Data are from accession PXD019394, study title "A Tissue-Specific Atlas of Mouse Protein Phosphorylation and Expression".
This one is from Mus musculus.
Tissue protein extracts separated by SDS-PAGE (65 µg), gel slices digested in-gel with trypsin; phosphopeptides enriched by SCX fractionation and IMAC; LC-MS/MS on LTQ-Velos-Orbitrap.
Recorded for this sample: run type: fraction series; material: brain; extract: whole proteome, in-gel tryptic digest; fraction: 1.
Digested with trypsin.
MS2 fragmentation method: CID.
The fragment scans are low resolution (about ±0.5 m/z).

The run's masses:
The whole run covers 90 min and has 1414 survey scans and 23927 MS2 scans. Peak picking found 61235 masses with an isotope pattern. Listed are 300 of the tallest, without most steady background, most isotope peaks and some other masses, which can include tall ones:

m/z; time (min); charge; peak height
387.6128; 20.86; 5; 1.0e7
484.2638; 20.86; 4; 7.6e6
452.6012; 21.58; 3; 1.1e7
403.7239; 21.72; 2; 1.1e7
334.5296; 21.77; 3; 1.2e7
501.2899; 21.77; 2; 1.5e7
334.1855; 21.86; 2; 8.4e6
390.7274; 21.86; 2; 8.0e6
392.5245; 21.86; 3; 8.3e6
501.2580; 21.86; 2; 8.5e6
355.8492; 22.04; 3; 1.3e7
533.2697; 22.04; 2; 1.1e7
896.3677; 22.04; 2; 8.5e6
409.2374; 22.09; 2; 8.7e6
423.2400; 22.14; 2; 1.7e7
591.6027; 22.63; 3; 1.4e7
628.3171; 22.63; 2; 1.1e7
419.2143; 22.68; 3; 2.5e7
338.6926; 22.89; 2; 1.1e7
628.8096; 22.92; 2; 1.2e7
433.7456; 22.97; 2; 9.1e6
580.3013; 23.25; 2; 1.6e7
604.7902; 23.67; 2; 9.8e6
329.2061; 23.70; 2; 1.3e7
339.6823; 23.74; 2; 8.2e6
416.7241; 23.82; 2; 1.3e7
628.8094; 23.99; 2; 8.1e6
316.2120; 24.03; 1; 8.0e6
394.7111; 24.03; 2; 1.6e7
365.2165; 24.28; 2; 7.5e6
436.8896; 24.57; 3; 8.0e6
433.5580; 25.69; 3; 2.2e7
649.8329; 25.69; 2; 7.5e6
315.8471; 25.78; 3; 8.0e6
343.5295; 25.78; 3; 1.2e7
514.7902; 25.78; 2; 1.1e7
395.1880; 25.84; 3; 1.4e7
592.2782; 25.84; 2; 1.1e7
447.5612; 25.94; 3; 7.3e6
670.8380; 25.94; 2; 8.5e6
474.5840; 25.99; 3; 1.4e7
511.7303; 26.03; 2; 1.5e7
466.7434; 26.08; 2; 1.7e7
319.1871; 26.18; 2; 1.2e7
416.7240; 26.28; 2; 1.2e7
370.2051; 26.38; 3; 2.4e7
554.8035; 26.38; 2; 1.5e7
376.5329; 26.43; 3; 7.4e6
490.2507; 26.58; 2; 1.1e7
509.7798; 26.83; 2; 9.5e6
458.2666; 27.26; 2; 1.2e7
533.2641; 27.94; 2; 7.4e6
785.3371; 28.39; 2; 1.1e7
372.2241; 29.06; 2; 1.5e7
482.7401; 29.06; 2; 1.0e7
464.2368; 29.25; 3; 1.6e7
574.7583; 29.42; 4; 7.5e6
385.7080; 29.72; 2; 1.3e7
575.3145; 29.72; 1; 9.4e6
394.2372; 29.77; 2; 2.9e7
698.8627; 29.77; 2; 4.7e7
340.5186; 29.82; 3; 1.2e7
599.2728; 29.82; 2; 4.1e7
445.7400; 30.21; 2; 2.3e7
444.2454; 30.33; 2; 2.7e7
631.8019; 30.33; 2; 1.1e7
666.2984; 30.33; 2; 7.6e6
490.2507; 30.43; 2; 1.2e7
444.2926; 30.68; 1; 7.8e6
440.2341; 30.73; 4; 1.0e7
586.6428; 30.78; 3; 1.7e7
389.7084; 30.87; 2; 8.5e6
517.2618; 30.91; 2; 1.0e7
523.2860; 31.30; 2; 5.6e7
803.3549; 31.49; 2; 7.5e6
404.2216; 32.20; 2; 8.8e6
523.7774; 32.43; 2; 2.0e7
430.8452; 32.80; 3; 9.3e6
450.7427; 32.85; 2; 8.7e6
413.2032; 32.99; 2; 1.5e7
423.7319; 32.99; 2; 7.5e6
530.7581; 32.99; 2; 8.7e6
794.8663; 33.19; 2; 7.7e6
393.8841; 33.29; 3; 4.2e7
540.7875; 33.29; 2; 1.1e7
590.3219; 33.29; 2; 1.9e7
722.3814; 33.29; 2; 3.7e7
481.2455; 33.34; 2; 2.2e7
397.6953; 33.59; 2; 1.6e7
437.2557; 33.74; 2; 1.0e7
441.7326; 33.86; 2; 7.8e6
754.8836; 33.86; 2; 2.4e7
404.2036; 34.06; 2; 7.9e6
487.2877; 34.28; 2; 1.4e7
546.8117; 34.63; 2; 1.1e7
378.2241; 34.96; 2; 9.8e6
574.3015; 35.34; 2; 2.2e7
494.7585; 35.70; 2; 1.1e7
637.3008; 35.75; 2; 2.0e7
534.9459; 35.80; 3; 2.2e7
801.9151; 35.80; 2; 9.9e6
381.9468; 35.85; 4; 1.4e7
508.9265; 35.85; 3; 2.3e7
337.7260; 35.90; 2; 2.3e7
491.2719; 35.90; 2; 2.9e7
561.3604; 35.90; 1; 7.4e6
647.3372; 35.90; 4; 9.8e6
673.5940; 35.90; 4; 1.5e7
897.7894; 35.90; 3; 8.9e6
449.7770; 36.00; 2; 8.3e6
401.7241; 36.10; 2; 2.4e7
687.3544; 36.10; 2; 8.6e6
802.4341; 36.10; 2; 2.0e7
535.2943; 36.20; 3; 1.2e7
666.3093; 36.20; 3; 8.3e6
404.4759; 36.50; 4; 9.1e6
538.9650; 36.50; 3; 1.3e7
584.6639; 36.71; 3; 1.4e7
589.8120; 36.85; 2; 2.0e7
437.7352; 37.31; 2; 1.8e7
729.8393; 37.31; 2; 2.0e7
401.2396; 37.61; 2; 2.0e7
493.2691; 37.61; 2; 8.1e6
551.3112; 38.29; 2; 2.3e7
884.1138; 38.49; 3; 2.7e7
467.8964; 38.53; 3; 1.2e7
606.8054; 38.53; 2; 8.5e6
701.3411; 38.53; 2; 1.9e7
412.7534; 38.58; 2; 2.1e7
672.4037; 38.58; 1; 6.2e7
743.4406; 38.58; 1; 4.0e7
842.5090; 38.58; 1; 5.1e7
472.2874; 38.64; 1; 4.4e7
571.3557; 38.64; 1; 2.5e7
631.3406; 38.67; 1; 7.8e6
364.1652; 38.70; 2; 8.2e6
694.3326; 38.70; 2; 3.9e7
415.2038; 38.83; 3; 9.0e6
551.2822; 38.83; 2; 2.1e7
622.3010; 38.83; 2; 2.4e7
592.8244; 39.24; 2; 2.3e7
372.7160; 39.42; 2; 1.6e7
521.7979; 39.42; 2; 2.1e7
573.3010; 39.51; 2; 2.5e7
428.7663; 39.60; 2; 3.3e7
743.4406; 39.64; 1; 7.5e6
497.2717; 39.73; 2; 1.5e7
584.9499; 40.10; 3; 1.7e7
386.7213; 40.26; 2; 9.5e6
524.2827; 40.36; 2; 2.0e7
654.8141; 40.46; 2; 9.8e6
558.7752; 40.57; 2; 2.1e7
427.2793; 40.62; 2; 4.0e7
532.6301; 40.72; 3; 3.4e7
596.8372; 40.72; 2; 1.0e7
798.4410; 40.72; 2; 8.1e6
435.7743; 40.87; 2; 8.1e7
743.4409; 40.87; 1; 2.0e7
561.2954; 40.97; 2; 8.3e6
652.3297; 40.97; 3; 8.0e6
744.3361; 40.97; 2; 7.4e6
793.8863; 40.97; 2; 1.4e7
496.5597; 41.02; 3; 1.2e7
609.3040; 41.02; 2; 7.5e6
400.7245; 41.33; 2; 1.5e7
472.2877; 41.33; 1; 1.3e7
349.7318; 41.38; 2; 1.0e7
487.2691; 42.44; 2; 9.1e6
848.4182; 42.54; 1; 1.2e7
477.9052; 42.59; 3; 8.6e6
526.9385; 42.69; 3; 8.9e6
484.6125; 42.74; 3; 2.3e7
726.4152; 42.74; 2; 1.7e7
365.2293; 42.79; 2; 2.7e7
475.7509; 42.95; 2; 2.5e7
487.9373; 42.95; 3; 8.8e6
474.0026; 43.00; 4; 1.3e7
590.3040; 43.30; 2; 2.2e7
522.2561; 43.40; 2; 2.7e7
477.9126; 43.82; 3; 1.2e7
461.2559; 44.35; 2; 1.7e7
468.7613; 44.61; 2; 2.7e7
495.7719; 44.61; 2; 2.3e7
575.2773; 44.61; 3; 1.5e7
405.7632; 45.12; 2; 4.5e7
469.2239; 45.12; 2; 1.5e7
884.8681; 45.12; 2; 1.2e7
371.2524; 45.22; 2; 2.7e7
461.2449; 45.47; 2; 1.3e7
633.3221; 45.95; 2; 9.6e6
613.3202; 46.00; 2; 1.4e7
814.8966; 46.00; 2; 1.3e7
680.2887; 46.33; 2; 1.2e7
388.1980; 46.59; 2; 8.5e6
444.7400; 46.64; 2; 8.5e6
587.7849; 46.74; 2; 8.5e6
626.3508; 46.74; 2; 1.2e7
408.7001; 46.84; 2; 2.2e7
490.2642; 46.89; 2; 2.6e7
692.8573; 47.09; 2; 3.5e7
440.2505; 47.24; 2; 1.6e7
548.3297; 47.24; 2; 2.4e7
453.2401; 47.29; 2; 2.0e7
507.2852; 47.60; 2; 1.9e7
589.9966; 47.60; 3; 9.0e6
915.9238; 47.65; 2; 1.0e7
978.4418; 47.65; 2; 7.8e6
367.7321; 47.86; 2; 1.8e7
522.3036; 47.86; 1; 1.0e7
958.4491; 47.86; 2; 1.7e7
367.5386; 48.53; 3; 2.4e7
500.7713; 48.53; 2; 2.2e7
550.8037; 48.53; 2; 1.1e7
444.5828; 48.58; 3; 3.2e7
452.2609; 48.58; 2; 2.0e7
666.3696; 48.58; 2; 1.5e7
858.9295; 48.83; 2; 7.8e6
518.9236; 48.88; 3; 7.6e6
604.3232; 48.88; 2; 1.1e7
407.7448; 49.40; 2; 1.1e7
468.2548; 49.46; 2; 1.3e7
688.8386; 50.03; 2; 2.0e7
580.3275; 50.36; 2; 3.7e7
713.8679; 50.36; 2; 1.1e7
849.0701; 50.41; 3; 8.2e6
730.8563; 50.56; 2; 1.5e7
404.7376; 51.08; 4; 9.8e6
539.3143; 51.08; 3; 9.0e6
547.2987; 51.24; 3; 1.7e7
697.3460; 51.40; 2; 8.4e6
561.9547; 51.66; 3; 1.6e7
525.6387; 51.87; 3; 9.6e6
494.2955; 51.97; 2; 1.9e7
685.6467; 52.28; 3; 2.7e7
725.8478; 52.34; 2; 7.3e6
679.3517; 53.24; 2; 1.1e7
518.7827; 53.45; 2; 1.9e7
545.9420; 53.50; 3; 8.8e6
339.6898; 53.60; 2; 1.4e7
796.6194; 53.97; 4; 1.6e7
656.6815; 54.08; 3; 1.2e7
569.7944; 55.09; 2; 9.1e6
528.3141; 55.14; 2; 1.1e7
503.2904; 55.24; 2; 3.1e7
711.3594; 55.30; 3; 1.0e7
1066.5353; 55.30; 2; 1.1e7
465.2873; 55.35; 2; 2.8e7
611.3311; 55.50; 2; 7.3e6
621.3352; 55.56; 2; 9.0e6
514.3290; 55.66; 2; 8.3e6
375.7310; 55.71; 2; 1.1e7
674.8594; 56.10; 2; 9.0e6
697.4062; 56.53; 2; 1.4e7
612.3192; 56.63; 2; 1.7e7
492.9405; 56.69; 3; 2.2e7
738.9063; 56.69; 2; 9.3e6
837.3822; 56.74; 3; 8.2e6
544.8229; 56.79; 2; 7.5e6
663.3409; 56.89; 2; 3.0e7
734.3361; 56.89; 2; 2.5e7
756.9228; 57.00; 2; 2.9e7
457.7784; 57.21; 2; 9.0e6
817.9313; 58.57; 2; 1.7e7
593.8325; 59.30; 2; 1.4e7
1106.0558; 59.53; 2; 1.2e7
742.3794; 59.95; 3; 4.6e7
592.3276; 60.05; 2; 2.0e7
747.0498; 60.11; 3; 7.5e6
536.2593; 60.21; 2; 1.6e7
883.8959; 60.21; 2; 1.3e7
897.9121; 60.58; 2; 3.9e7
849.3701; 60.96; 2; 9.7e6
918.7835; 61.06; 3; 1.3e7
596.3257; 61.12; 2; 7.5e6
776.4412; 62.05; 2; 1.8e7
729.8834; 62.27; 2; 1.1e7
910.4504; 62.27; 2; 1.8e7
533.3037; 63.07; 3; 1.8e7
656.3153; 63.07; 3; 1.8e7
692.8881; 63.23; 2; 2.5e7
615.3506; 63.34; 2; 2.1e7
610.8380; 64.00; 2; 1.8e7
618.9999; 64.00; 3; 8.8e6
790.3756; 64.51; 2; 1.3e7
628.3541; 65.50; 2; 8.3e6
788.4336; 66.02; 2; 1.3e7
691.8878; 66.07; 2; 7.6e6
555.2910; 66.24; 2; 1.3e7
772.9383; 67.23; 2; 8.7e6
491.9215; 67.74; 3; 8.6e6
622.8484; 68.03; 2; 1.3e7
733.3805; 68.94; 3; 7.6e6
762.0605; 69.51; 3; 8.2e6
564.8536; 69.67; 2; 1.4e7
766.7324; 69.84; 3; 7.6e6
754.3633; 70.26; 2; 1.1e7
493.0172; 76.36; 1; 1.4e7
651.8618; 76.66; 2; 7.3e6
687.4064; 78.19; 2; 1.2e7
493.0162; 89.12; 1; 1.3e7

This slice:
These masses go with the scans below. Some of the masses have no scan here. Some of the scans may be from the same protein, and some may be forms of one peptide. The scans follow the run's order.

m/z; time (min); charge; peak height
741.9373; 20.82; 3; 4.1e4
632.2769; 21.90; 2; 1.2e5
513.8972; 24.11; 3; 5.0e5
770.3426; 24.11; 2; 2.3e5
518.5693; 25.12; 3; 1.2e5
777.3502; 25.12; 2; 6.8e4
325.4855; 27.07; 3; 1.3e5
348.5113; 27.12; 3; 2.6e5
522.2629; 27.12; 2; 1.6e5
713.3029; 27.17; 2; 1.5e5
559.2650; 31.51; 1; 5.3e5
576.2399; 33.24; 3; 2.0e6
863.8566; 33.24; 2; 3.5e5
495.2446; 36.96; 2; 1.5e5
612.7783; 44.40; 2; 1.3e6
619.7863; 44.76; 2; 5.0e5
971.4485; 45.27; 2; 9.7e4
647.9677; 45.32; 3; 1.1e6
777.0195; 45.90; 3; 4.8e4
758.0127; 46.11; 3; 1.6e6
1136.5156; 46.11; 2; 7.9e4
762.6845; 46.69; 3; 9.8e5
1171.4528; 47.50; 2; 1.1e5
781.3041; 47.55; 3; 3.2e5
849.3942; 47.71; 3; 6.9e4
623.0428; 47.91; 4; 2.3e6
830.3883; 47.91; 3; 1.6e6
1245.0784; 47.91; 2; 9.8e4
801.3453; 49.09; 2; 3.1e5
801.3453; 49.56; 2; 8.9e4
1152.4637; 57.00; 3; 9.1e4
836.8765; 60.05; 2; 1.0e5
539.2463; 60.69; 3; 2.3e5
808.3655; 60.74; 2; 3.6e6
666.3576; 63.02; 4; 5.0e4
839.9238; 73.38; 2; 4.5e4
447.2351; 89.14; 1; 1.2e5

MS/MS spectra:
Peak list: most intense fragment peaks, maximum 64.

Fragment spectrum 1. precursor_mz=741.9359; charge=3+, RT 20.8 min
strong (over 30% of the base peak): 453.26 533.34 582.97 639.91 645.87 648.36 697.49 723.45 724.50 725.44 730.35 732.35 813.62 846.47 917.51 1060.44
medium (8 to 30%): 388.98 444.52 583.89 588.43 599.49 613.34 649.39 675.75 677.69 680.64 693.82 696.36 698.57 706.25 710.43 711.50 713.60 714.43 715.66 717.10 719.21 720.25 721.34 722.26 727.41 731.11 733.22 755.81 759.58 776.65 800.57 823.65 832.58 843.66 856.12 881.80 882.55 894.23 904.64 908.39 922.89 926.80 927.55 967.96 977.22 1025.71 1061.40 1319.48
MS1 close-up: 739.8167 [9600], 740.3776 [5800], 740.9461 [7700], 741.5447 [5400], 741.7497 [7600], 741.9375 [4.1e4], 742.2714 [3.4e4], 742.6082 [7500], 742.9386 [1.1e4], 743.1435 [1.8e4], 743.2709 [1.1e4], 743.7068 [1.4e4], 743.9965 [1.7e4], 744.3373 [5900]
First choice: C(pam)DGDHDC(cam)ADGSDEKDC(cam)TPR (prob. 75%)
Matched peaks: y4 (533.34); y5 (648.36); y7++ (453.26); y10++ (582.97); y12++ (675.75); y13++ (755.81); y14++ (813.62); y15++ (881.80); y15+++ (588.43); y17+++ (645.87); b6 (714.43); b9 (1060.44); b12 (1319.48); b15++ (846.47); b16++ (926.80); b17++ (977.22); b6-H2O (696.36); y6++ or y10+++ (388.98); y17++ or b17-H2O++ (967.96); y18++ or b18++ (1025.71); y5 13C (649.39); b9 13C (1061.40)

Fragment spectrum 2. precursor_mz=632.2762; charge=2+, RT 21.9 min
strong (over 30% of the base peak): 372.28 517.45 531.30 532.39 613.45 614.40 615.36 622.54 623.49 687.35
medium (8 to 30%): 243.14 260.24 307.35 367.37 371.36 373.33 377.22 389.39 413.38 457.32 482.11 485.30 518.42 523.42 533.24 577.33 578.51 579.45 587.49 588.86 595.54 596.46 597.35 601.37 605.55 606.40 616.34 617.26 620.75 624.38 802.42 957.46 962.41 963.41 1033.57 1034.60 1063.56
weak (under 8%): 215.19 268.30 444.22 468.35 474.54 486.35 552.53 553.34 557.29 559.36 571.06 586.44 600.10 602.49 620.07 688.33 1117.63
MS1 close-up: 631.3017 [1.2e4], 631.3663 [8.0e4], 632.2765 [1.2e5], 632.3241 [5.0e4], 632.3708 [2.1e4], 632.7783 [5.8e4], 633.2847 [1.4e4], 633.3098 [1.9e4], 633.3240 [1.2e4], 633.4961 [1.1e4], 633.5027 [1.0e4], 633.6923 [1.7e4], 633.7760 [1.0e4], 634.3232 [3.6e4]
First choice: SLTC(cam)DGVSHC(cam)K (prob. 99%)
Matched peaks: y4 (531.30); y6 (687.35); y7 (802.42); y8 (962.41); y9 (1063.56); y9++ (532.39); y10++ (588.86); b5 (577.33); b9 (957.46); b10 (1117.63); parent-H2O++ (623.49); y6 13C (688.33); y8 13C (963.41)

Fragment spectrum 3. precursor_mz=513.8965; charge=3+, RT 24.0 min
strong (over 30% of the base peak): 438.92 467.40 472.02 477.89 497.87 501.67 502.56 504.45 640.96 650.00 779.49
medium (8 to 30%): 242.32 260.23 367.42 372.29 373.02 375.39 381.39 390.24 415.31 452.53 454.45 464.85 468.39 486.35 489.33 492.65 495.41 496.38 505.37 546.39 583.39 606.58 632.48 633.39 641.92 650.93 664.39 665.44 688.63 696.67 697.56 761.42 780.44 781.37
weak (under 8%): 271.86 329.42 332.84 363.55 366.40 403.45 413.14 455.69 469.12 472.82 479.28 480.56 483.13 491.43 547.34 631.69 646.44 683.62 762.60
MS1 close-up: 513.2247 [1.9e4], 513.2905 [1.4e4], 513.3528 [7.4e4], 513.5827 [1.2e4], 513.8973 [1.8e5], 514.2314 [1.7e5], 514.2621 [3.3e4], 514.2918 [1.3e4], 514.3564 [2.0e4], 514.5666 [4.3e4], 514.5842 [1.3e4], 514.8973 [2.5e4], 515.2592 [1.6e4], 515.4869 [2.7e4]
First choice: KLSGC(cam)SQDC(cam)EDLK (prob. 99%)
Matched peaks: y2 (260.23); y3 (375.39); y4 (504.45); y5 (664.39); y5++ (332.84); y6 (779.49); y6++ (390.24); y7++ (454.45); y8++ (497.87); y10++ (606.58); y11++ (650.00); b2 (242.32); b3 (329.42); b5 (546.39); b6 (633.39); b7 (761.42); b8++ (438.92); b10++ (583.39); b11++ (640.96); y4-H2O (486.35); y5-H2O (646.44); b7-H2O++ (372.29); b7++ or y6-H2O++ (381.39); b12++ or y12-H2O++ (697.56); b5 13C (547.34); y5 13C (665.44); b7 13C (762.60); y6 13C (780.44)

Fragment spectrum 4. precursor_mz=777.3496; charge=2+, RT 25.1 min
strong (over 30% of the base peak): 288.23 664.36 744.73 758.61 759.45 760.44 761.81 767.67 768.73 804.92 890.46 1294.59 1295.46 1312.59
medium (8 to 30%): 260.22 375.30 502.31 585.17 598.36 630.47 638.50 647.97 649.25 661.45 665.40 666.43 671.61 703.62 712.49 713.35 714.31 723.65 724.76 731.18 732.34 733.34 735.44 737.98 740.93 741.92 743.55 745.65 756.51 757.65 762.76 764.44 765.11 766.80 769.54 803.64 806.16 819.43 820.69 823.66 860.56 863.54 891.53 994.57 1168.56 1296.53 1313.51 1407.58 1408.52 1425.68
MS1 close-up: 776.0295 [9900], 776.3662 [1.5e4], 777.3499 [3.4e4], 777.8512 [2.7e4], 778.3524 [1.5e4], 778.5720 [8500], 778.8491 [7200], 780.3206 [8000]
Against scan 3, the neutral mass is about 14.02 Da heavier. The peaks in common include scan 3's y2, y3 and y5.
First choice: KLSGC(pam)SQDC(cam)EDLK (prob. 75%)
Matched peaks: y2 (260.22); y3 (375.30); y5 (664.36); y8 (994.57); y9 (1168.56); y11 (1312.59); y12 (1425.68); b8 (890.46); b11 (1294.59); b12 (1407.58); b11++ or y11-H2O++ (647.97); parent-H2O++ (768.73); y5 13C (665.40); b8 13C (891.53); b11 13C (1295.46); y11 13C (1313.51); b12 13C (1408.52)

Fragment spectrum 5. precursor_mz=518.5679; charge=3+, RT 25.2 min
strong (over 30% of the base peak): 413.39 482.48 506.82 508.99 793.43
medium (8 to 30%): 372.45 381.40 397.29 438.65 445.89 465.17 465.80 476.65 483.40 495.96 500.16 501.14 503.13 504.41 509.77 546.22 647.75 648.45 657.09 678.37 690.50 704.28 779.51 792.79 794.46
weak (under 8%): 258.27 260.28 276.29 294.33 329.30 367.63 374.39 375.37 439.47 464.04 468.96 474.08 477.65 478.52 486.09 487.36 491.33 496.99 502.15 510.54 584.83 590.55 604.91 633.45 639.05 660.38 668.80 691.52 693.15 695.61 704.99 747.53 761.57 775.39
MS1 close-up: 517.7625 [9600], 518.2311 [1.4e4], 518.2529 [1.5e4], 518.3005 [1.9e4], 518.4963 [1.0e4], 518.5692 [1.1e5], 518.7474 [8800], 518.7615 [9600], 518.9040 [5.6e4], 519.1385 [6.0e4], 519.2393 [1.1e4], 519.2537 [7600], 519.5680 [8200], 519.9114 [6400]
Compared with scan 3, this peptide measures about 14.01 Da heavier. Recurring here: that scan's b3, b5, b6, b8++, y2 and y4. Shifted by that mass, divided by the ion's charge: that scan's y5 to 678.37, y6 to 793.43, y6++ to 397.29, y11++ to 657.09.
First choice: KLSGC(cam)SQDC(pam)EDLK (prob. 75%)
Matched peaks: y2 (260.28); y4 (504.41); y5 (678.37); y6 (793.43); y6++ (397.29); y9++ (584.83); y11++ (657.09); b3 (329.30); b5 (546.22); b6 (633.45); b7++ (381.40); b8++ (438.65); y5-H2O (660.38); b7-H2O++ (372.45); b11++ or y11-H2O++ (647.75); b12++ or y12-H2O++ (704.28); y6 13C (794.46)

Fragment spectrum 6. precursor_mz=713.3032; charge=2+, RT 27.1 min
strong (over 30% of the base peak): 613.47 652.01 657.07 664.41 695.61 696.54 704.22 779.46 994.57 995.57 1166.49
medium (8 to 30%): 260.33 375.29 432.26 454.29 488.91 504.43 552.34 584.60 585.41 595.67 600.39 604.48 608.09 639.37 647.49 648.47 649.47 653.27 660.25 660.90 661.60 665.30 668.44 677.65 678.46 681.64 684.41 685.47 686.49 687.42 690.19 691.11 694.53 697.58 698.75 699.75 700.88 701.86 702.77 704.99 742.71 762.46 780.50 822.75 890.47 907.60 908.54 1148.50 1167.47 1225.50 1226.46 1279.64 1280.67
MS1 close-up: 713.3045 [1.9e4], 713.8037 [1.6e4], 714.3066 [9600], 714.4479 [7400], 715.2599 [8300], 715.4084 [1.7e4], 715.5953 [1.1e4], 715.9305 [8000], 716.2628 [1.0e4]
Against scan 3, the neutral mass is about 114.08 Da lighter. Shared peaks include that scan's y2, y3, y4, y5, y6 and y7++. Shifted by that mass: that scan's b5 to 432.26 (b4 here).
First choice: LSGC(pam)SQDC(cam)EDLK (prob. 90%)
Matched peaks: y2 (260.33); y3 (375.29); y4 (504.43); y5 (664.41); y6 (779.46); y7 (907.60); y7++ (454.29); y8 (994.57); y10 (1225.50); y10++ (613.47); y11++ (657.07); b4 (432.26); b7 (762.46); b10 (1166.49); b11 (1279.64); y7-NH3 (890.47); b10-H2O (1148.50); parent-H2O++ (704.22); y5 13C (665.30); y6 13C (780.50); y7 13C (908.54); y8 13C (995.57); b10 13C (1167.47); y10 13C (1226.46); b11 13C (1280.67)

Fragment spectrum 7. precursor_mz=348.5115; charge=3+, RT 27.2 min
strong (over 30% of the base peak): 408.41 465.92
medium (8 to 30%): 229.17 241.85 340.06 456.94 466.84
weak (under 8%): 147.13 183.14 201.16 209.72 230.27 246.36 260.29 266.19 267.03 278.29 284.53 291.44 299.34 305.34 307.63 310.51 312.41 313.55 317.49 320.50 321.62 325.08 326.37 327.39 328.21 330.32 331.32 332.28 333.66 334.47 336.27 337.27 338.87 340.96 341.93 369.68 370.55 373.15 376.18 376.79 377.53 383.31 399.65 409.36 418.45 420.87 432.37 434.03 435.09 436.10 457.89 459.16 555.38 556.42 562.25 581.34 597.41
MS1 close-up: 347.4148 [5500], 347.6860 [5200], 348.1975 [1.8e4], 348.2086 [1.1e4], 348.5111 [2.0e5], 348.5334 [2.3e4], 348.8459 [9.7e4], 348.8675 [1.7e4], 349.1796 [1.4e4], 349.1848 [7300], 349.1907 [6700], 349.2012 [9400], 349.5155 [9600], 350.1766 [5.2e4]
First choice: IDAM(ox)DVHVK (prob. 99%)
Matched peaks: y2 (246.36); y3 (383.31); y4++ (241.85); y5++ (299.34); y7++ (408.41); y8++ (465.92); b2 (229.17); b5 (562.25); y8-H2O++ (456.94); a2 (201.16)

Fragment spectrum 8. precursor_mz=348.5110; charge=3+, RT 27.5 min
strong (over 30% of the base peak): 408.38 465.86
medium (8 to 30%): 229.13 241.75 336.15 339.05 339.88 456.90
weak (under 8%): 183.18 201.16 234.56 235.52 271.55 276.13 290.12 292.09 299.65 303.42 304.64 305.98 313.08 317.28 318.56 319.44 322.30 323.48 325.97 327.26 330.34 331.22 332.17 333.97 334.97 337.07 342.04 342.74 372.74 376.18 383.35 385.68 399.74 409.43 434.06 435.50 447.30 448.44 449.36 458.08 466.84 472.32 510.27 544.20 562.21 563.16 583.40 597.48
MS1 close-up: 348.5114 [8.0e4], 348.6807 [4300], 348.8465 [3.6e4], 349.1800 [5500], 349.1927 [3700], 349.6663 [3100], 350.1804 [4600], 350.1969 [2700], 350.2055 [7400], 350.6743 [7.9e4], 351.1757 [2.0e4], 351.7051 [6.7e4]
Same precursor as scan 7 and at about the same time. The peaks in common include that scan's b2, b5, y3, y4++, y7++ and y8++.
First choice: IDAM(ox)DVHVK (prob. 99%)
Matched peaks: y3 (383.35); y4++ (241.75); y5 (597.48); y6++ (372.74); y7++ (408.38); y8++ (465.86); b2 (229.13); b5 (562.21); b8++ (449.36); y8-H2O++ (456.90); a2 (201.16); b5 13C (563.16)

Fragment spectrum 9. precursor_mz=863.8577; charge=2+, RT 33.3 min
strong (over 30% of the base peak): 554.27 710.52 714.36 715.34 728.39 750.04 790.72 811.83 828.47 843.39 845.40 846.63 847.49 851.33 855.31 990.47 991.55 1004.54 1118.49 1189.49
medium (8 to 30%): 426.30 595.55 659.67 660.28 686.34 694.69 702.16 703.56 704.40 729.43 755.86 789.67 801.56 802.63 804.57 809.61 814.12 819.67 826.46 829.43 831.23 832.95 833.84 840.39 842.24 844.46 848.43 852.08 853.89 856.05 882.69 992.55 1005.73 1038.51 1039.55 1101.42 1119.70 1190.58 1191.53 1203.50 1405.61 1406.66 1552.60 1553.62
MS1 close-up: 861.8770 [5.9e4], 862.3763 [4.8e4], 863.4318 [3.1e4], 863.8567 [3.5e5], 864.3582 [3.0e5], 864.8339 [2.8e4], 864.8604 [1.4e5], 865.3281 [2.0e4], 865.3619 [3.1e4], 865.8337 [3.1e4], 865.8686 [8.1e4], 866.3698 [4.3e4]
First choice: FC(pam)SEAQFEC(cam)QNHR (prob. 90%)
Matched peaks: y3 (426.30); y4 (554.27); y5 (714.36); y6 (843.39); y7 (990.47); y8 (1118.49); y9 (1189.49); y9++ (595.55); y11 (1405.61); y11++ (703.56); y12++ (790.72); b12 (1552.60); y8-NH3 (1101.42); parent-H2O++ (855.31); y5 13C (715.34); y6 13C (844.46); y7 13C (991.55); y9 13C (1190.58); y11 13C (1406.66); b12 13C (1553.62)

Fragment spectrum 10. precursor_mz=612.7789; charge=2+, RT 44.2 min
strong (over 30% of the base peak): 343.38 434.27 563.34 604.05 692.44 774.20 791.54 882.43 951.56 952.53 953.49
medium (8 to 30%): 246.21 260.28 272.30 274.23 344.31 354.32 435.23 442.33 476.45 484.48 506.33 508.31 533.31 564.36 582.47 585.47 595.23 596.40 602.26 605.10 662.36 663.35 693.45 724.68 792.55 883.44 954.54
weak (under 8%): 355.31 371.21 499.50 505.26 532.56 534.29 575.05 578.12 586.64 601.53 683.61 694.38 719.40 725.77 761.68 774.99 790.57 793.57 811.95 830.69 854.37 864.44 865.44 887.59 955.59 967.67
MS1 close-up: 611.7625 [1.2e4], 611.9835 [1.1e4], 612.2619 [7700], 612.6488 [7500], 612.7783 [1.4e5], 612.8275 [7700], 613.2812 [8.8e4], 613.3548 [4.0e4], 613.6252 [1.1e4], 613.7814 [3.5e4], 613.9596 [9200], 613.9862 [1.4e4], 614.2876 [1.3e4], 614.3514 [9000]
First choice: C(cam)LC(cam)VEGYAPR (prob. 99%)
Matched peaks: y2 (272.30); y3 (343.38); y4 (506.33); y5 (563.34); y6 (692.44); y7 (791.54); y8 (951.56); y8++ (476.45); b2 (274.23); b3 (434.27); b4 (533.31); b5 (662.36); b6 (719.40); b7 (882.43); b8 (953.49); b7-H2O (864.44); b7-NH3 (865.44); a2 (246.21); a4 (505.26); parent-H2O++ (604.05); b3 13C (435.23); b4 13C (534.29); y5 13C (564.36); b5 13C (663.35); y6 13C (693.45); y7 13C (792.55); b7 13C (883.44); y8 13C (952.53); b8 13C (954.54)

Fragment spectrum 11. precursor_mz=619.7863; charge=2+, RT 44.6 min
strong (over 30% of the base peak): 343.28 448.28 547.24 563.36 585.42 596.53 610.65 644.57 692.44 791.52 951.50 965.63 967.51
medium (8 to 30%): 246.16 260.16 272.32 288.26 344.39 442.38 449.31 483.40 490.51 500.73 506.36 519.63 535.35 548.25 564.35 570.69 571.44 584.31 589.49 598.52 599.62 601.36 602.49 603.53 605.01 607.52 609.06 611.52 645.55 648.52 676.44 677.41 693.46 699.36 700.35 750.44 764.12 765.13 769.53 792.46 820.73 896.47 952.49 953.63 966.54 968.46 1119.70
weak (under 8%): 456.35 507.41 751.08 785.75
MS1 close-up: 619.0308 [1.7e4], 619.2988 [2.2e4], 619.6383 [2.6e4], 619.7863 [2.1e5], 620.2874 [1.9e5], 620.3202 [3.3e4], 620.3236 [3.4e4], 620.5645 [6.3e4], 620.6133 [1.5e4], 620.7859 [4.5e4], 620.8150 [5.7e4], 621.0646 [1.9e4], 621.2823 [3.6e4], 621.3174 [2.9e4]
Relative to scan 10, this peptide measures about 14.01 Da heavier. Recurring here: that scan's y2, y3, y4, y5, y6, y7 and y8. Shifted by that mass: scan 10's b2 to 288.26, b3 to 448.28, b4 to 547.24, b5 to 676.44, b7 to 896.47.
First choice: C(pam)LC(cam)VEGYAPR (prob. 75%)
Matched peaks: y2 (272.32); y3 (343.28); y4 (506.36); y5 (563.36); y6 (692.44); y7 (791.52); y8 (951.50); b2 (288.26); b3 (448.28); b4 (547.24); b5 (676.44); b7 (896.47); b8 (967.51); a2 (260.16); parent-H2O++ (610.65); b3 13C (449.31); y4 13C (507.41); b4 13C (548.25); y5 13C (564.35); b5 13C (677.41); y6 13C (693.46); y7 13C (792.46); y8 13C (952.49); b8 13C (968.46)

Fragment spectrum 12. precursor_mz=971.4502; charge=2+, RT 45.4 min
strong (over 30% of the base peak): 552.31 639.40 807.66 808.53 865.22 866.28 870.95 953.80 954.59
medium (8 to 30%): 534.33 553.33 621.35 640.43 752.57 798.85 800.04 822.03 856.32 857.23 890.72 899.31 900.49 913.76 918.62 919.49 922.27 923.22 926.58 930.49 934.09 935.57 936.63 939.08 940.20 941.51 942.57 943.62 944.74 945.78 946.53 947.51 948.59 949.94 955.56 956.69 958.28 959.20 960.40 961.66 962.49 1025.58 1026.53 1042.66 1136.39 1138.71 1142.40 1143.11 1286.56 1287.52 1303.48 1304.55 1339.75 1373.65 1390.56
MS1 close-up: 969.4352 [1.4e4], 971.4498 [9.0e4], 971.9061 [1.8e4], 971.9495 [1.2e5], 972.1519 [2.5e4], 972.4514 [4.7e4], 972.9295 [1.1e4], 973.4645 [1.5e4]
First choice: VNN(deam)GGC(cam)SNLC(cam)LLSPGGGHK (prob. 85%); alternatively VN(deam)NGGC(cam)SNLC(cam)LLSPGGGHK (prob. 10%)
Positional isomers that this scan does not fully resolve.
Matched peaks (top candidate): y6 (552.31); y7 (639.40); y8 (752.57); y10 (1025.58); y11 (1138.71); y13 (1339.75); y16++ (807.66); b12 (1303.48); b13 (1390.56); y6-H2O (534.33); y7-H2O (621.35); b9-H2O (899.31); b12-NH3 (1286.56); b13-NH3 (1373.65); y17++ or y9 (865.22); parent-H2O++ (962.49); y6 13C (553.33); y7 13C (640.43); y10 13C (1026.53); b12-NH3 13C (1287.52); b12 13C (1304.55)

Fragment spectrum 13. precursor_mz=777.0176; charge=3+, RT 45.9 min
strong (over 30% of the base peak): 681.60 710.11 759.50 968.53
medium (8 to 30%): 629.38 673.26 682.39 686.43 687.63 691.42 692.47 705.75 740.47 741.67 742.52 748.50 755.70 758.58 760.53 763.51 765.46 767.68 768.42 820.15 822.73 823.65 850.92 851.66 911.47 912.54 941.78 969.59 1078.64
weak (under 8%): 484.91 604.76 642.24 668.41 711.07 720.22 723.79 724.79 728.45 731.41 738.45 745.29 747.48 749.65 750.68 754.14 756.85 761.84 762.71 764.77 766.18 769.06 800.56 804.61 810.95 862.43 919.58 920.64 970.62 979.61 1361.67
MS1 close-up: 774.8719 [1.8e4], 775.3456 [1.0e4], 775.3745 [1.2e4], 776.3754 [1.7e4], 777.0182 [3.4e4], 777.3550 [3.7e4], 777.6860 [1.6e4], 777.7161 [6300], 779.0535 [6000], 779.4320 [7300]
First choice: SGFH(cam)TVPGQPGC(cam)QDINEC(cam)LR (prob. 25%); alternatively (cam)-SGFHTVPGQPGC(cam)QDINEC(cam)LR (prob. 10%)
Positional isomers that this scan does not fully resolve.
Matched peaks (top candidate): y5 (691.42); y6 (804.61); y7 (919.58); y11 (1361.67); y11++ (681.60); y14++ (822.73); b6 (686.43); b9 (968.53); b9++ (484.91); b13++ (705.75); b14++ (763.51); b15++ (820.15); b17++ (941.78); b6-H2O (668.41); b9 13C (969.59)

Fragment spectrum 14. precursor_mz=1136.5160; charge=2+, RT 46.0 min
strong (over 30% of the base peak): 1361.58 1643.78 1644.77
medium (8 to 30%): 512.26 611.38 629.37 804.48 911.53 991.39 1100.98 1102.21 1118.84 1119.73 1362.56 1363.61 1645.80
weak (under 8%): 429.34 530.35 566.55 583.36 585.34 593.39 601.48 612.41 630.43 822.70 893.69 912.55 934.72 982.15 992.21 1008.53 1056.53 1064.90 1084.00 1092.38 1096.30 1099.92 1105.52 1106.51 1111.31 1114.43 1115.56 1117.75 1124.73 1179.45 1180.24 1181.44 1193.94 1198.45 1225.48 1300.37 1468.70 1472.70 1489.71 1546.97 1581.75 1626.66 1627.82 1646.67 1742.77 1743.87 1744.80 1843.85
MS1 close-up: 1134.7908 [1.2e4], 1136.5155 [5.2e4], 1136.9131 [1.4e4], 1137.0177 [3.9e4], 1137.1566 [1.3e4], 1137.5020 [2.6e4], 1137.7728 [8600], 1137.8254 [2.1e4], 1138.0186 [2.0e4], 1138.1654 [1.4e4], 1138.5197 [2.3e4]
First choice: SGFHTVPGQPGC(cam)QDINEC(cam)LR (prob. 99%)
Matched peaks: y6 (804.48); y11 (1361.58); y12 (1489.71); y14 (1643.78); y15 (1742.77); y16 (1843.85); b4 (429.34); b5 (530.35); b6 (629.37); b9 (911.53); b10 (1008.53); b12 (1225.48); b14 (1468.70); b15 (1581.75); y12-NH3 (1472.70); y14-NH3 (1626.66); b5-H2O (512.26); b6-H2O (611.38); a6 (601.48); y17++ or b10-NH3 (991.39); b6-H2O 13C (612.41); b6 13C (630.43); b9 13C (912.55); y11 13C (1362.56); y14-NH3 13C (1627.82); y14 13C (1644.77)

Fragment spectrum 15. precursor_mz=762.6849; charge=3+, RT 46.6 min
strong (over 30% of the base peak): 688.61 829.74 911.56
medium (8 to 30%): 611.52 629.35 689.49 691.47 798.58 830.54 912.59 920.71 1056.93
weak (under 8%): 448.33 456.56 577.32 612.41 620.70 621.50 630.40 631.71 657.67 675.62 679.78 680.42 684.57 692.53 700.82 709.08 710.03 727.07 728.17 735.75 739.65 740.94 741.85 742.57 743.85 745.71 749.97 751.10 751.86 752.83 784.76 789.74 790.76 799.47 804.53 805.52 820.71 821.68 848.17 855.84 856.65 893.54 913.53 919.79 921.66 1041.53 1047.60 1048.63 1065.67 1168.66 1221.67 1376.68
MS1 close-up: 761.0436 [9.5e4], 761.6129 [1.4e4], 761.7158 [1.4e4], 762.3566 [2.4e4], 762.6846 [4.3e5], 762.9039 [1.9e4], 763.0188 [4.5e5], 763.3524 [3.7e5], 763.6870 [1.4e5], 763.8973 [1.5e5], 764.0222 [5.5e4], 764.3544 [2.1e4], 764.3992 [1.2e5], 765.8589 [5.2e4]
Relative to scan 14, the neutral mass is about 14.02 Da heavier. Shared peaks include that scan's b6, b9 and y6.
First choice: SGFHTVPGQPGC(pam)QDINEC(cam)LR (prob. 70%)
Matched peaks: y3 (448.33); y4 (577.32); y5 (691.47); y6 (804.53); y11++ (688.61); y14++ (829.74); b6 (629.35); b9 (911.56); b11 (1065.67); b13++ (684.57); b14++ (741.85); b15++ (798.58); b19++ (1056.93); y9++ or b12-H2O++ (611.52); b6 13C (630.40); y5 13C (692.53); y6 13C (805.52); b9 13C (912.59)

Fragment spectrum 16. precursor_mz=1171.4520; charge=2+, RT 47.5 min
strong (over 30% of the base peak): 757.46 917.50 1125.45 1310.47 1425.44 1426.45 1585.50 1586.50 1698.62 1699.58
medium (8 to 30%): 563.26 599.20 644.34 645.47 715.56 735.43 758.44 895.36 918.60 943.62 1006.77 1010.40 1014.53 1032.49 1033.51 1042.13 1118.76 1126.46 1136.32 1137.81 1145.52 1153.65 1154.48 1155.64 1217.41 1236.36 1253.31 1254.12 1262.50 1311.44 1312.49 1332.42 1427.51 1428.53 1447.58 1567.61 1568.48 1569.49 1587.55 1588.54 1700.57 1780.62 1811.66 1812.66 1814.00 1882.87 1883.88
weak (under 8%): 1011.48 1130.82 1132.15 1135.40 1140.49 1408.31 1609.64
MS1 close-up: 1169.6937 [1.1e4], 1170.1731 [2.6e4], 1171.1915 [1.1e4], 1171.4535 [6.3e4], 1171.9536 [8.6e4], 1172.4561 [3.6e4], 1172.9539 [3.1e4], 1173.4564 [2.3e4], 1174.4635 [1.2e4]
First choice: C(cam)VAEALLC(cam)N(deam)GQDDC(cam)GDGSDER (prob. 98%)
Matched peaks: y5 (563.26); y7 (735.43); y8 (895.36); y9 (1010.40); y10 (1125.45); y12 (1310.47); y13 (1425.44); y14 (1585.50); y15 (1698.62); y16 (1811.66); y17 (1882.87); y19++ (1042.13); b6 (644.34); b7 (757.46); b8 (917.50); b9 (1032.49); b13 (1447.58); y14-NH3 (1568.48); b9-H2O (1014.53); b8 13C (918.60); y9 13C (1011.48); b9 13C (1033.51); y10 13C (1126.46); y12 13C (1311.44); y13 13C (1426.45); y14-NH3 13C (1569.49); y14 13C (1586.50); y15 13C (1699.58); y16 13C (1812.66); y17 13C (1883.88)

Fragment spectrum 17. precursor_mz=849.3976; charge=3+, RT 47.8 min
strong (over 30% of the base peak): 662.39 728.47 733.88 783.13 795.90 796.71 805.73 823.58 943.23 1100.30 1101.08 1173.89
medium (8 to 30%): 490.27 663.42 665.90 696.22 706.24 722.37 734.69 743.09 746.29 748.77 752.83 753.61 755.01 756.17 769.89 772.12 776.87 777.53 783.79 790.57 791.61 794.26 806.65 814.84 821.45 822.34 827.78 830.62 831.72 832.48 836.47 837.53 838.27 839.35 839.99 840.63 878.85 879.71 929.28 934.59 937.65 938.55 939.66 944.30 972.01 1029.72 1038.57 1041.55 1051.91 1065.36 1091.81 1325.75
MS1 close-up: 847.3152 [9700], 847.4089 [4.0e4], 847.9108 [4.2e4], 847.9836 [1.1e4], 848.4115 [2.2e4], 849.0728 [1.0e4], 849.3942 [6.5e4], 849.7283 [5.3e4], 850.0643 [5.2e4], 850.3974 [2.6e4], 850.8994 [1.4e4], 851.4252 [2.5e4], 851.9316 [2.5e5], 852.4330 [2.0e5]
First choice: SLFPGH(cam)PHSAYEQTFQGDESVR (prob. 20%); alternatively SLFPGHPHSAYE(cam)QTFQGDESVR (prob. 10%); alternatively SLFPGHPH(cam)SAYEQTFQGDESVR (prob. 5%)
Positional isomers that this scan does not fully resolve.
Matched peaks (top candidate): y4 (490.27); y6 (662.39); y7 (790.57); y8 (937.65); y9 (1038.57); y18++ (1051.91); y19++ (1100.30); y19+++ (733.88); y20++ (1173.89); y20+++ (783.13); b13++ (755.01); b14++ (805.73); b16++ (943.23); y6 13C (663.42); y8 13C (938.55)

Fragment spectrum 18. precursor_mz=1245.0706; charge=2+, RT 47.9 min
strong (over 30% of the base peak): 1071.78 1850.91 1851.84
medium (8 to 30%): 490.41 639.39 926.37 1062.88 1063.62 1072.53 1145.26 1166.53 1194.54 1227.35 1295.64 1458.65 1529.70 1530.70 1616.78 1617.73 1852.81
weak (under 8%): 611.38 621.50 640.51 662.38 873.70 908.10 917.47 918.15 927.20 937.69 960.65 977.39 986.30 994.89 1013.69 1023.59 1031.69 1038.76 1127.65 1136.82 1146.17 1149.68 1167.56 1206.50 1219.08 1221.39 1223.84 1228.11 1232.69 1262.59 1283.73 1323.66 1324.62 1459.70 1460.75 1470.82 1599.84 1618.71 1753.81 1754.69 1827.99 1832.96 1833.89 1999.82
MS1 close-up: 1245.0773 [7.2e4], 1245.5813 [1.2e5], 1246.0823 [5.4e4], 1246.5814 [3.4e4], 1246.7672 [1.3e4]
First choice: SLFPGHPHSAYEQTFQGDESVR (prob. 90%)
Matched peaks: y4 (490.41); y6 (662.38); y8 (937.69); y10 (1166.53); y11 (1295.64); y12 (1458.65); y13 (1529.70); y14 (1616.78); y15 (1753.81); y16 (1850.91); y16++ (926.37); y19++ (1071.78); y20++ (1145.26); b6 (639.39); b9 (960.65); b10 (1031.69); b11 (1194.54); b12 (1323.66); b16 (1827.99); b18 (1999.82); y16-H2O (1832.96); b6-H2O (621.50); b10-H2O (1013.69); a6 (611.38); b6 13C (640.51); y10 13C (1167.56); b12 13C (1324.62); y12 13C (1459.70); y13 13C (1530.70); y14 13C (1617.73); y15 13C (1754.69); y16 13C (1851.84)

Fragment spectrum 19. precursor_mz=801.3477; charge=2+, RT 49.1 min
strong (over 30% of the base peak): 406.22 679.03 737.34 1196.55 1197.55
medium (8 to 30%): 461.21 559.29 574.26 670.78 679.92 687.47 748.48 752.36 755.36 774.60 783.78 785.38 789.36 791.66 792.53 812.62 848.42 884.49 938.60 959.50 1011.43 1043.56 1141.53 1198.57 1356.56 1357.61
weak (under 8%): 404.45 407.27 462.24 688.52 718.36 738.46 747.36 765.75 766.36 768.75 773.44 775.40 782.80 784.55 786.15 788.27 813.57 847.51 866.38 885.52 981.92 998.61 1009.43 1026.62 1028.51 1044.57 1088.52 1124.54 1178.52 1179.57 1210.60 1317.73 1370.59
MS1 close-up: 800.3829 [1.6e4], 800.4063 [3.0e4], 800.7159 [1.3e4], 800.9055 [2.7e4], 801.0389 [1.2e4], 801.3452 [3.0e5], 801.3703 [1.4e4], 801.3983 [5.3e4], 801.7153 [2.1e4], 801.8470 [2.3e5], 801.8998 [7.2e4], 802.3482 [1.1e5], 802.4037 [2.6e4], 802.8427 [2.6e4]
First choice: C(pam)AC(cam)PTNFYLGGDGR (prob. 75%)
Matched peaks: y5 (461.21); y6 (574.26); y7 (737.34); y8 (884.49); y9 (998.61); y11 (1196.55); y12 (1356.56); y12++ (679.03); b3 (406.22); b6 (718.36); b8 (1028.51); b9 (1141.53); b12 (1370.59); y8-H2O (866.38); y11-H2O (1178.52); y11-NH3 (1179.57); b8-NH3 (1011.43); b9-NH3 (1124.54); b3 13C (407.27); y5 13C (462.24); y7 13C (738.46); y8 13C (885.52); y11 13C (1197.55); y12 13C (1357.61)

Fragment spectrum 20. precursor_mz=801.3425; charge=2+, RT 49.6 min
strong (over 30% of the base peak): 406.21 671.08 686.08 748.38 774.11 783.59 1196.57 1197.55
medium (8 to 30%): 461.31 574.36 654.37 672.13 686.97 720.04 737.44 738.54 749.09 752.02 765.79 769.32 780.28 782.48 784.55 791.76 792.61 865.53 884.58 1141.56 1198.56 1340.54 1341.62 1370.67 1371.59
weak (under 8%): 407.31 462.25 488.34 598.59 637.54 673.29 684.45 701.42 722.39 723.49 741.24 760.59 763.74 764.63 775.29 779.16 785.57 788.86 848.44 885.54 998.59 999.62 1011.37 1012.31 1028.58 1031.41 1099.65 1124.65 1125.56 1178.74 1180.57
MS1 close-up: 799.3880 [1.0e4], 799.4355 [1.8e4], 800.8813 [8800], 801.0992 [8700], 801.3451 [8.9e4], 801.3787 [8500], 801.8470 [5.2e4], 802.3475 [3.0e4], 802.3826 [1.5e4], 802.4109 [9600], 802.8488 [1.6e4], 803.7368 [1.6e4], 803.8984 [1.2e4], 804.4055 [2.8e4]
First choice: C(cam)AC(pam)PTNFYLGGDGR (prob. 90%)
Matched peaks: y5 (461.31); y6 (574.36); y7 (737.44); y8 (884.58); y9 (998.59); y10 (1099.65); y11 (1196.57); y12++ (686.08); b3 (406.21); b7 (865.53); b8 (1028.58); b9 (1141.56); y11-H2O (1178.74); b6-NH3 (701.42); b7-NH3 (848.44); b8-NH3 (1011.37); b9-NH3 (1124.65); b10-H2O (1180.57); y12 or b12 (1370.67); parent-H2O++ (792.61); b3 13C (407.31); y5 13C (462.25); y7 13C (738.54); y8 13C (885.54); b9-NH3 13C (1125.56); y11 13C (1197.55)

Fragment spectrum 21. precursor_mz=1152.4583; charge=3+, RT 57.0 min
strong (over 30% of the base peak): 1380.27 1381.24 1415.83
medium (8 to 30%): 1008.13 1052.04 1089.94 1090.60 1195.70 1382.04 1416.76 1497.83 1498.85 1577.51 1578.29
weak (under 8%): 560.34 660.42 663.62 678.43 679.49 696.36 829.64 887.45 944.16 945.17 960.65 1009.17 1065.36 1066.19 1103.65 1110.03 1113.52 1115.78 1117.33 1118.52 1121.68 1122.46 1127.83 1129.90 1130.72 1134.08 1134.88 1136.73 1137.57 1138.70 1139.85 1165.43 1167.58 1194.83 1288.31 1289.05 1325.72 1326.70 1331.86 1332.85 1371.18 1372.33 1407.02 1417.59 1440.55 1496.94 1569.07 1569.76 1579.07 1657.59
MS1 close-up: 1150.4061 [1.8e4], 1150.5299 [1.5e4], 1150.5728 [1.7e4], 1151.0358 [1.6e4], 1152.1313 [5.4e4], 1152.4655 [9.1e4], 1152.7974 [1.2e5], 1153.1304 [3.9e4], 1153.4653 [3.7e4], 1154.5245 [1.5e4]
First choice: TSLC(cam)YAPSWVC(cam)DGANDC(cam)GDYSDERDC(cam)PGVK at M+1 (prob. 30%); alternatively TSLC(cam)YAPSWVC(cam)DGAN(deam)DC(cam)GDYSDERDC(cam)PGVK (prob. 20%)
Deamidation and a 13C precursor both add about 1 Da.
Matched peaks (top candidate): y5 (560.34); y8 (960.65); y14 (1657.59); y22++ (1288.31); y24++ (1380.27); y25++ (1415.83); y27++ (1577.51); y27+++ (1052.04); b6 (696.36); b10 (1165.43); b6-H2O (678.43); y18++ or b18++ (1008.13); b6-H2O 13C (679.49)

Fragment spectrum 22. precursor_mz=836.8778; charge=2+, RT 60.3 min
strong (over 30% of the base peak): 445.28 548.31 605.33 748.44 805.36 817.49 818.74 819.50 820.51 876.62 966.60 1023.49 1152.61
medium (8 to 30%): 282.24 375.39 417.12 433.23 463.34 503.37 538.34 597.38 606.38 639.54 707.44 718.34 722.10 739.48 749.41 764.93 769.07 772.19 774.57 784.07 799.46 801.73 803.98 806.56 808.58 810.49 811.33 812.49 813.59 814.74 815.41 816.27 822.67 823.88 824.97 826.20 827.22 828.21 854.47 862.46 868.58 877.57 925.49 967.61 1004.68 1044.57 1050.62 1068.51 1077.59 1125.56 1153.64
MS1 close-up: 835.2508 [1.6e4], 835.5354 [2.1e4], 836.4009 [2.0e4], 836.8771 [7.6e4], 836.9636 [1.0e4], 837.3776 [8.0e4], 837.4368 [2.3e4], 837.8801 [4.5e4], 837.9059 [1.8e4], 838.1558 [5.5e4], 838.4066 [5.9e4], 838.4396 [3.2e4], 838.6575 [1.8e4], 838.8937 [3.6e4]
First choice: EDYIEFASLD(cam)GSNR (prob. 45%); alternatively EDYIE(cam)FASLDGSNR (prob. 25%)
Positional isomers that this scan does not fully resolve.
Matched peaks (top candidate): y4 (433.23); y5 (605.33); y6 (718.34); y7 (805.36); y8 (876.62); y9 (1023.49); y10 (1152.61); b9 (1068.51); b9-H2O (1050.62); b4-H2O or y9-H2O++ (503.37); y8 13C (877.57); y10 13C (1153.64)

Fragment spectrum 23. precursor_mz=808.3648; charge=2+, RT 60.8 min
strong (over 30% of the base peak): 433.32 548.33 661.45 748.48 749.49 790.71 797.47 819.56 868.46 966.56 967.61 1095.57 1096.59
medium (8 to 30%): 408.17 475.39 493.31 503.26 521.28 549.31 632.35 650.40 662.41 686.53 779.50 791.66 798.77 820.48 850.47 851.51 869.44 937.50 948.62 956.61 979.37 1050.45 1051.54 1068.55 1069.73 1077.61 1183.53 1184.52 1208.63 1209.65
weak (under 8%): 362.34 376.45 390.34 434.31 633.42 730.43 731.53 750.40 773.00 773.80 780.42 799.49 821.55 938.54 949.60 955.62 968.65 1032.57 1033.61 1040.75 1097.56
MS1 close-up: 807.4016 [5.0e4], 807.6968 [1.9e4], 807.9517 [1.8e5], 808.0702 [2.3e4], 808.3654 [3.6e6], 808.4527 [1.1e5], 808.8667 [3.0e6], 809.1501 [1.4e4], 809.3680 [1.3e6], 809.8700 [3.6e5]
First choice: EDYIEFASLDGSNR (prob. 99%)
Matched peaks: y3 (376.45); y4 (433.32); y5 (548.33); y6 (661.45); y7 (748.48); y8 (819.56); y9 (966.56); y10 (1095.57); y11 (1208.63); y12++ (686.53); b3 (408.17); b4 (521.28); b5 (650.40); b6 (797.47); b7 (868.46); b8 (955.62); b9 (1068.55); b10 (1183.53); y7-H2O (730.43); y10-H2O (1077.61); b3-H2O (390.34); b4-H2O (503.26); b5-H2O (632.35); b6-H2O (779.50); b7-H2O (850.47); b8-H2O (937.50); a4 (493.31); parent-H2O++ (799.49); y4 13C (434.31); y5 13C (549.31); b5-H2O 13C (633.42); y6 13C (662.41); y7 13C (749.49); y8 13C (820.48); b7-H2O 13C (851.51); b7 13C (869.44); b8-H2O 13C (938.54); y9 13C (967.61); b9 13C (1069.73); y10 13C (1096.59); b10 13C (1184.52); y11 13C (1209.65)

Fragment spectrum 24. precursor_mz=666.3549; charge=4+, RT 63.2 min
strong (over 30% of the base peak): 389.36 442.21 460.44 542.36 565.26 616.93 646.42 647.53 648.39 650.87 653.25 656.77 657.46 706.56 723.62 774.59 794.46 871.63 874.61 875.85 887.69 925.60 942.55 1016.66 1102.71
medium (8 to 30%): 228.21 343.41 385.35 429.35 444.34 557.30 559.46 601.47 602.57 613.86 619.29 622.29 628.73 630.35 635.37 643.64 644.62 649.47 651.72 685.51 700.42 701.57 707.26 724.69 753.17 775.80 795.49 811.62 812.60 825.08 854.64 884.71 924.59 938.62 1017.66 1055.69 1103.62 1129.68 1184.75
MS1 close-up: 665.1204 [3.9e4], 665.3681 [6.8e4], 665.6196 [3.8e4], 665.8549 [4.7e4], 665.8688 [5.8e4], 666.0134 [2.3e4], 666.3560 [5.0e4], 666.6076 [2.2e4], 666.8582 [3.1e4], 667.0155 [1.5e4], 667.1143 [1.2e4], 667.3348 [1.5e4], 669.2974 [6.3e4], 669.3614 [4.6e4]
First choice: not identified

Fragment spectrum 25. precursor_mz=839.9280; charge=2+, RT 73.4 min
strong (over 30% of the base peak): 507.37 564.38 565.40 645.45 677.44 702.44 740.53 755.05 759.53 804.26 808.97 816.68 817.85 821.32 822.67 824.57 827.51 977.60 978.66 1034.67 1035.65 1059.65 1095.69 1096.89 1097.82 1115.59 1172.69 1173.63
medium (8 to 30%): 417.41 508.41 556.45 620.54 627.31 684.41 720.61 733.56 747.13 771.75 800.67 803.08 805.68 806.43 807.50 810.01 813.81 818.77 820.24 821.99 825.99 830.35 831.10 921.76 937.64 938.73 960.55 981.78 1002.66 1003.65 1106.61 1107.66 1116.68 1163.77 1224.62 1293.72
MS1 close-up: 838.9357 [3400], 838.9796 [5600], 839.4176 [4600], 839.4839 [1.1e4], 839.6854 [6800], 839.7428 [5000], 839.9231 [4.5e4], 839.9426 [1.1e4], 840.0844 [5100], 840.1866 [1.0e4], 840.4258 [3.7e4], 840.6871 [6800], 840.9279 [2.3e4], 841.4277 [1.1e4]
First choice: AVTD(cam)EEPFLIFANR (prob. 35%); alternatively AVTDE(cam)EPFLIFANR (prob. 25%); alternatively AVTDEE(cam)PFLIFANR (prob. 10%)
Positional isomers that this scan does not fully resolve.
Matched peaks (top candidate): y4 (507.37); y5 (620.54); y6 (733.56); y8 (977.60); y9 (1106.61); y12++ (755.05); b6 (702.44); b9 (1059.65); b10 (1172.69); b6-H2O (684.41); y4 13C (508.41); b10 13C (1173.63)

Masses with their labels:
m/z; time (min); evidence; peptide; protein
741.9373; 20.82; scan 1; C(pam)DGDHDC(cam)ADGSDEKDC(cam)TPR (uncertain); Lrp1, if the peptide is right
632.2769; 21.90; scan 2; SLTC(cam)DGVSHC(cam)K; Lrp1
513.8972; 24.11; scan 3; KLSGC(cam)SQDC(cam)EDLK; Lrp1
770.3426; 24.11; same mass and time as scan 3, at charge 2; KLSGC(cam)SQDC(cam)EDLK; Lrp1
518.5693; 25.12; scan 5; KLSGC(cam)SQDC(pam)EDLK (uncertain); Lrp1, if the peptide is right
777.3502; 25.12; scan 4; KLSGC(pam)SQDC(cam)EDLK (uncertain); Lrp1, if the peptide is right
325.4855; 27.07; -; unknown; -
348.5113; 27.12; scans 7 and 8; IDAM(ox)DVHVK; Lrp1
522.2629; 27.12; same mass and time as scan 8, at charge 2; IDAM(ox)DVHVK; Lrp1
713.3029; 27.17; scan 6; LSGC(pam)SQDC(cam)EDLK; Lrp1
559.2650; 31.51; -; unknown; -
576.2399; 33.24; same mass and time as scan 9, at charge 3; FC(pam)SEAQFEC(cam)QNHR; Lrp1
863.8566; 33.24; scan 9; FC(pam)SEAQFEC(cam)QNHR; Lrp1
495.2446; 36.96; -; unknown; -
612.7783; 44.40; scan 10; C(cam)LC(cam)VEGYAPR; Lrp1
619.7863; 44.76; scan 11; C(pam)LC(cam)VEGYAPR (uncertain); Lrp1, if the peptide is right
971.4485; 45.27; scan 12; VNN(deam)GGC(cam)SNLC(cam)LLSPGGGHK (site uncertain); Lrp1
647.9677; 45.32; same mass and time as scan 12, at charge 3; VNN(deam)GGC(cam)SNLC(cam)LLSPGGGHK (site uncertain); Lrp1
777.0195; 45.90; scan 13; SGFH(cam)TVPGQPGC(cam)QDINEC(cam)LR (only a guess); Lrp1, if the peptide is right
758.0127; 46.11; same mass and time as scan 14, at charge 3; SGFHTVPGQPGC(cam)QDINEC(cam)LR; Lrp1
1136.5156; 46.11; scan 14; SGFHTVPGQPGC(cam)QDINEC(cam)LR; Lrp1
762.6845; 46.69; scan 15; SGFHTVPGQPGC(pam)QDINEC(cam)LR (uncertain); Lrp1, if the peptide is right
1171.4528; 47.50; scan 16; C(cam)VAEALLC(cam)N(deam)GQDDC(cam)GDGSDER; Lrp1
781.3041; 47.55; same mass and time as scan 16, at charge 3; C(cam)VAEALLC(cam)N(deam)GQDDC(cam)GDGSDER; Lrp1
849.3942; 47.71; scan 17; SLFPGH(cam)PHSAYEQTFQGDESVR (only a guess); Lrp1, if the peptide is right
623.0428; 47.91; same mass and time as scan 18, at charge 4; SLFPGHPHSAYEQTFQGDESVR; Lrp1
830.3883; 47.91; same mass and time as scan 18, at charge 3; SLFPGHPHSAYEQTFQGDESVR; Lrp1
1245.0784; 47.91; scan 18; SLFPGHPHSAYEQTFQGDESVR; Lrp1
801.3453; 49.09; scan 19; C(pam)AC(cam)PTNFYLGGDGR (uncertain); Lrp1, if the peptide is right
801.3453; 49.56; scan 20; C(cam)AC(pam)PTNFYLGGDGR; Lrp1
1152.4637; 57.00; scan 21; TSLC(cam)YAPSWVC(cam)DGANDC(cam)GDYSDERDC(cam)PGVK at M+1 (only a guess); Lrp1, if the peptide is right
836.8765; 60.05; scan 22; EDYIEFASLD(cam)GSNR (only a guess); Lrp1, if the peptide is right
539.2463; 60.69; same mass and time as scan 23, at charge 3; EDYIEFASLDGSNR; Lrp1
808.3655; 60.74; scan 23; EDYIEFASLDGSNR; Lrp1
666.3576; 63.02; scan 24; unknown; -
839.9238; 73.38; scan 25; AVTD(cam)EEPFLIFANR (only a guess); Lrp1, if the peptide is right
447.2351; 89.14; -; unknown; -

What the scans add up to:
- Scans 2, 3, 6, 7, 8, 9, 10, 12, 14, 16, 18, 20 and 23: 12 peptides of Prolow-density lipoprotein receptor-related protein 1 (Lrp1, Q91ZX7). These scans cover residues 2542-2552, 2734-2746, 2918-2938, 2949-2961, 3006-3015, 3211-3224, 3297-3329, 3812-3831 and 3881-3911 of its 4545 residues. Scans 1, 4, 5, 11, 13, 15, 17, 19, 21, 22 and 25 may belong here too.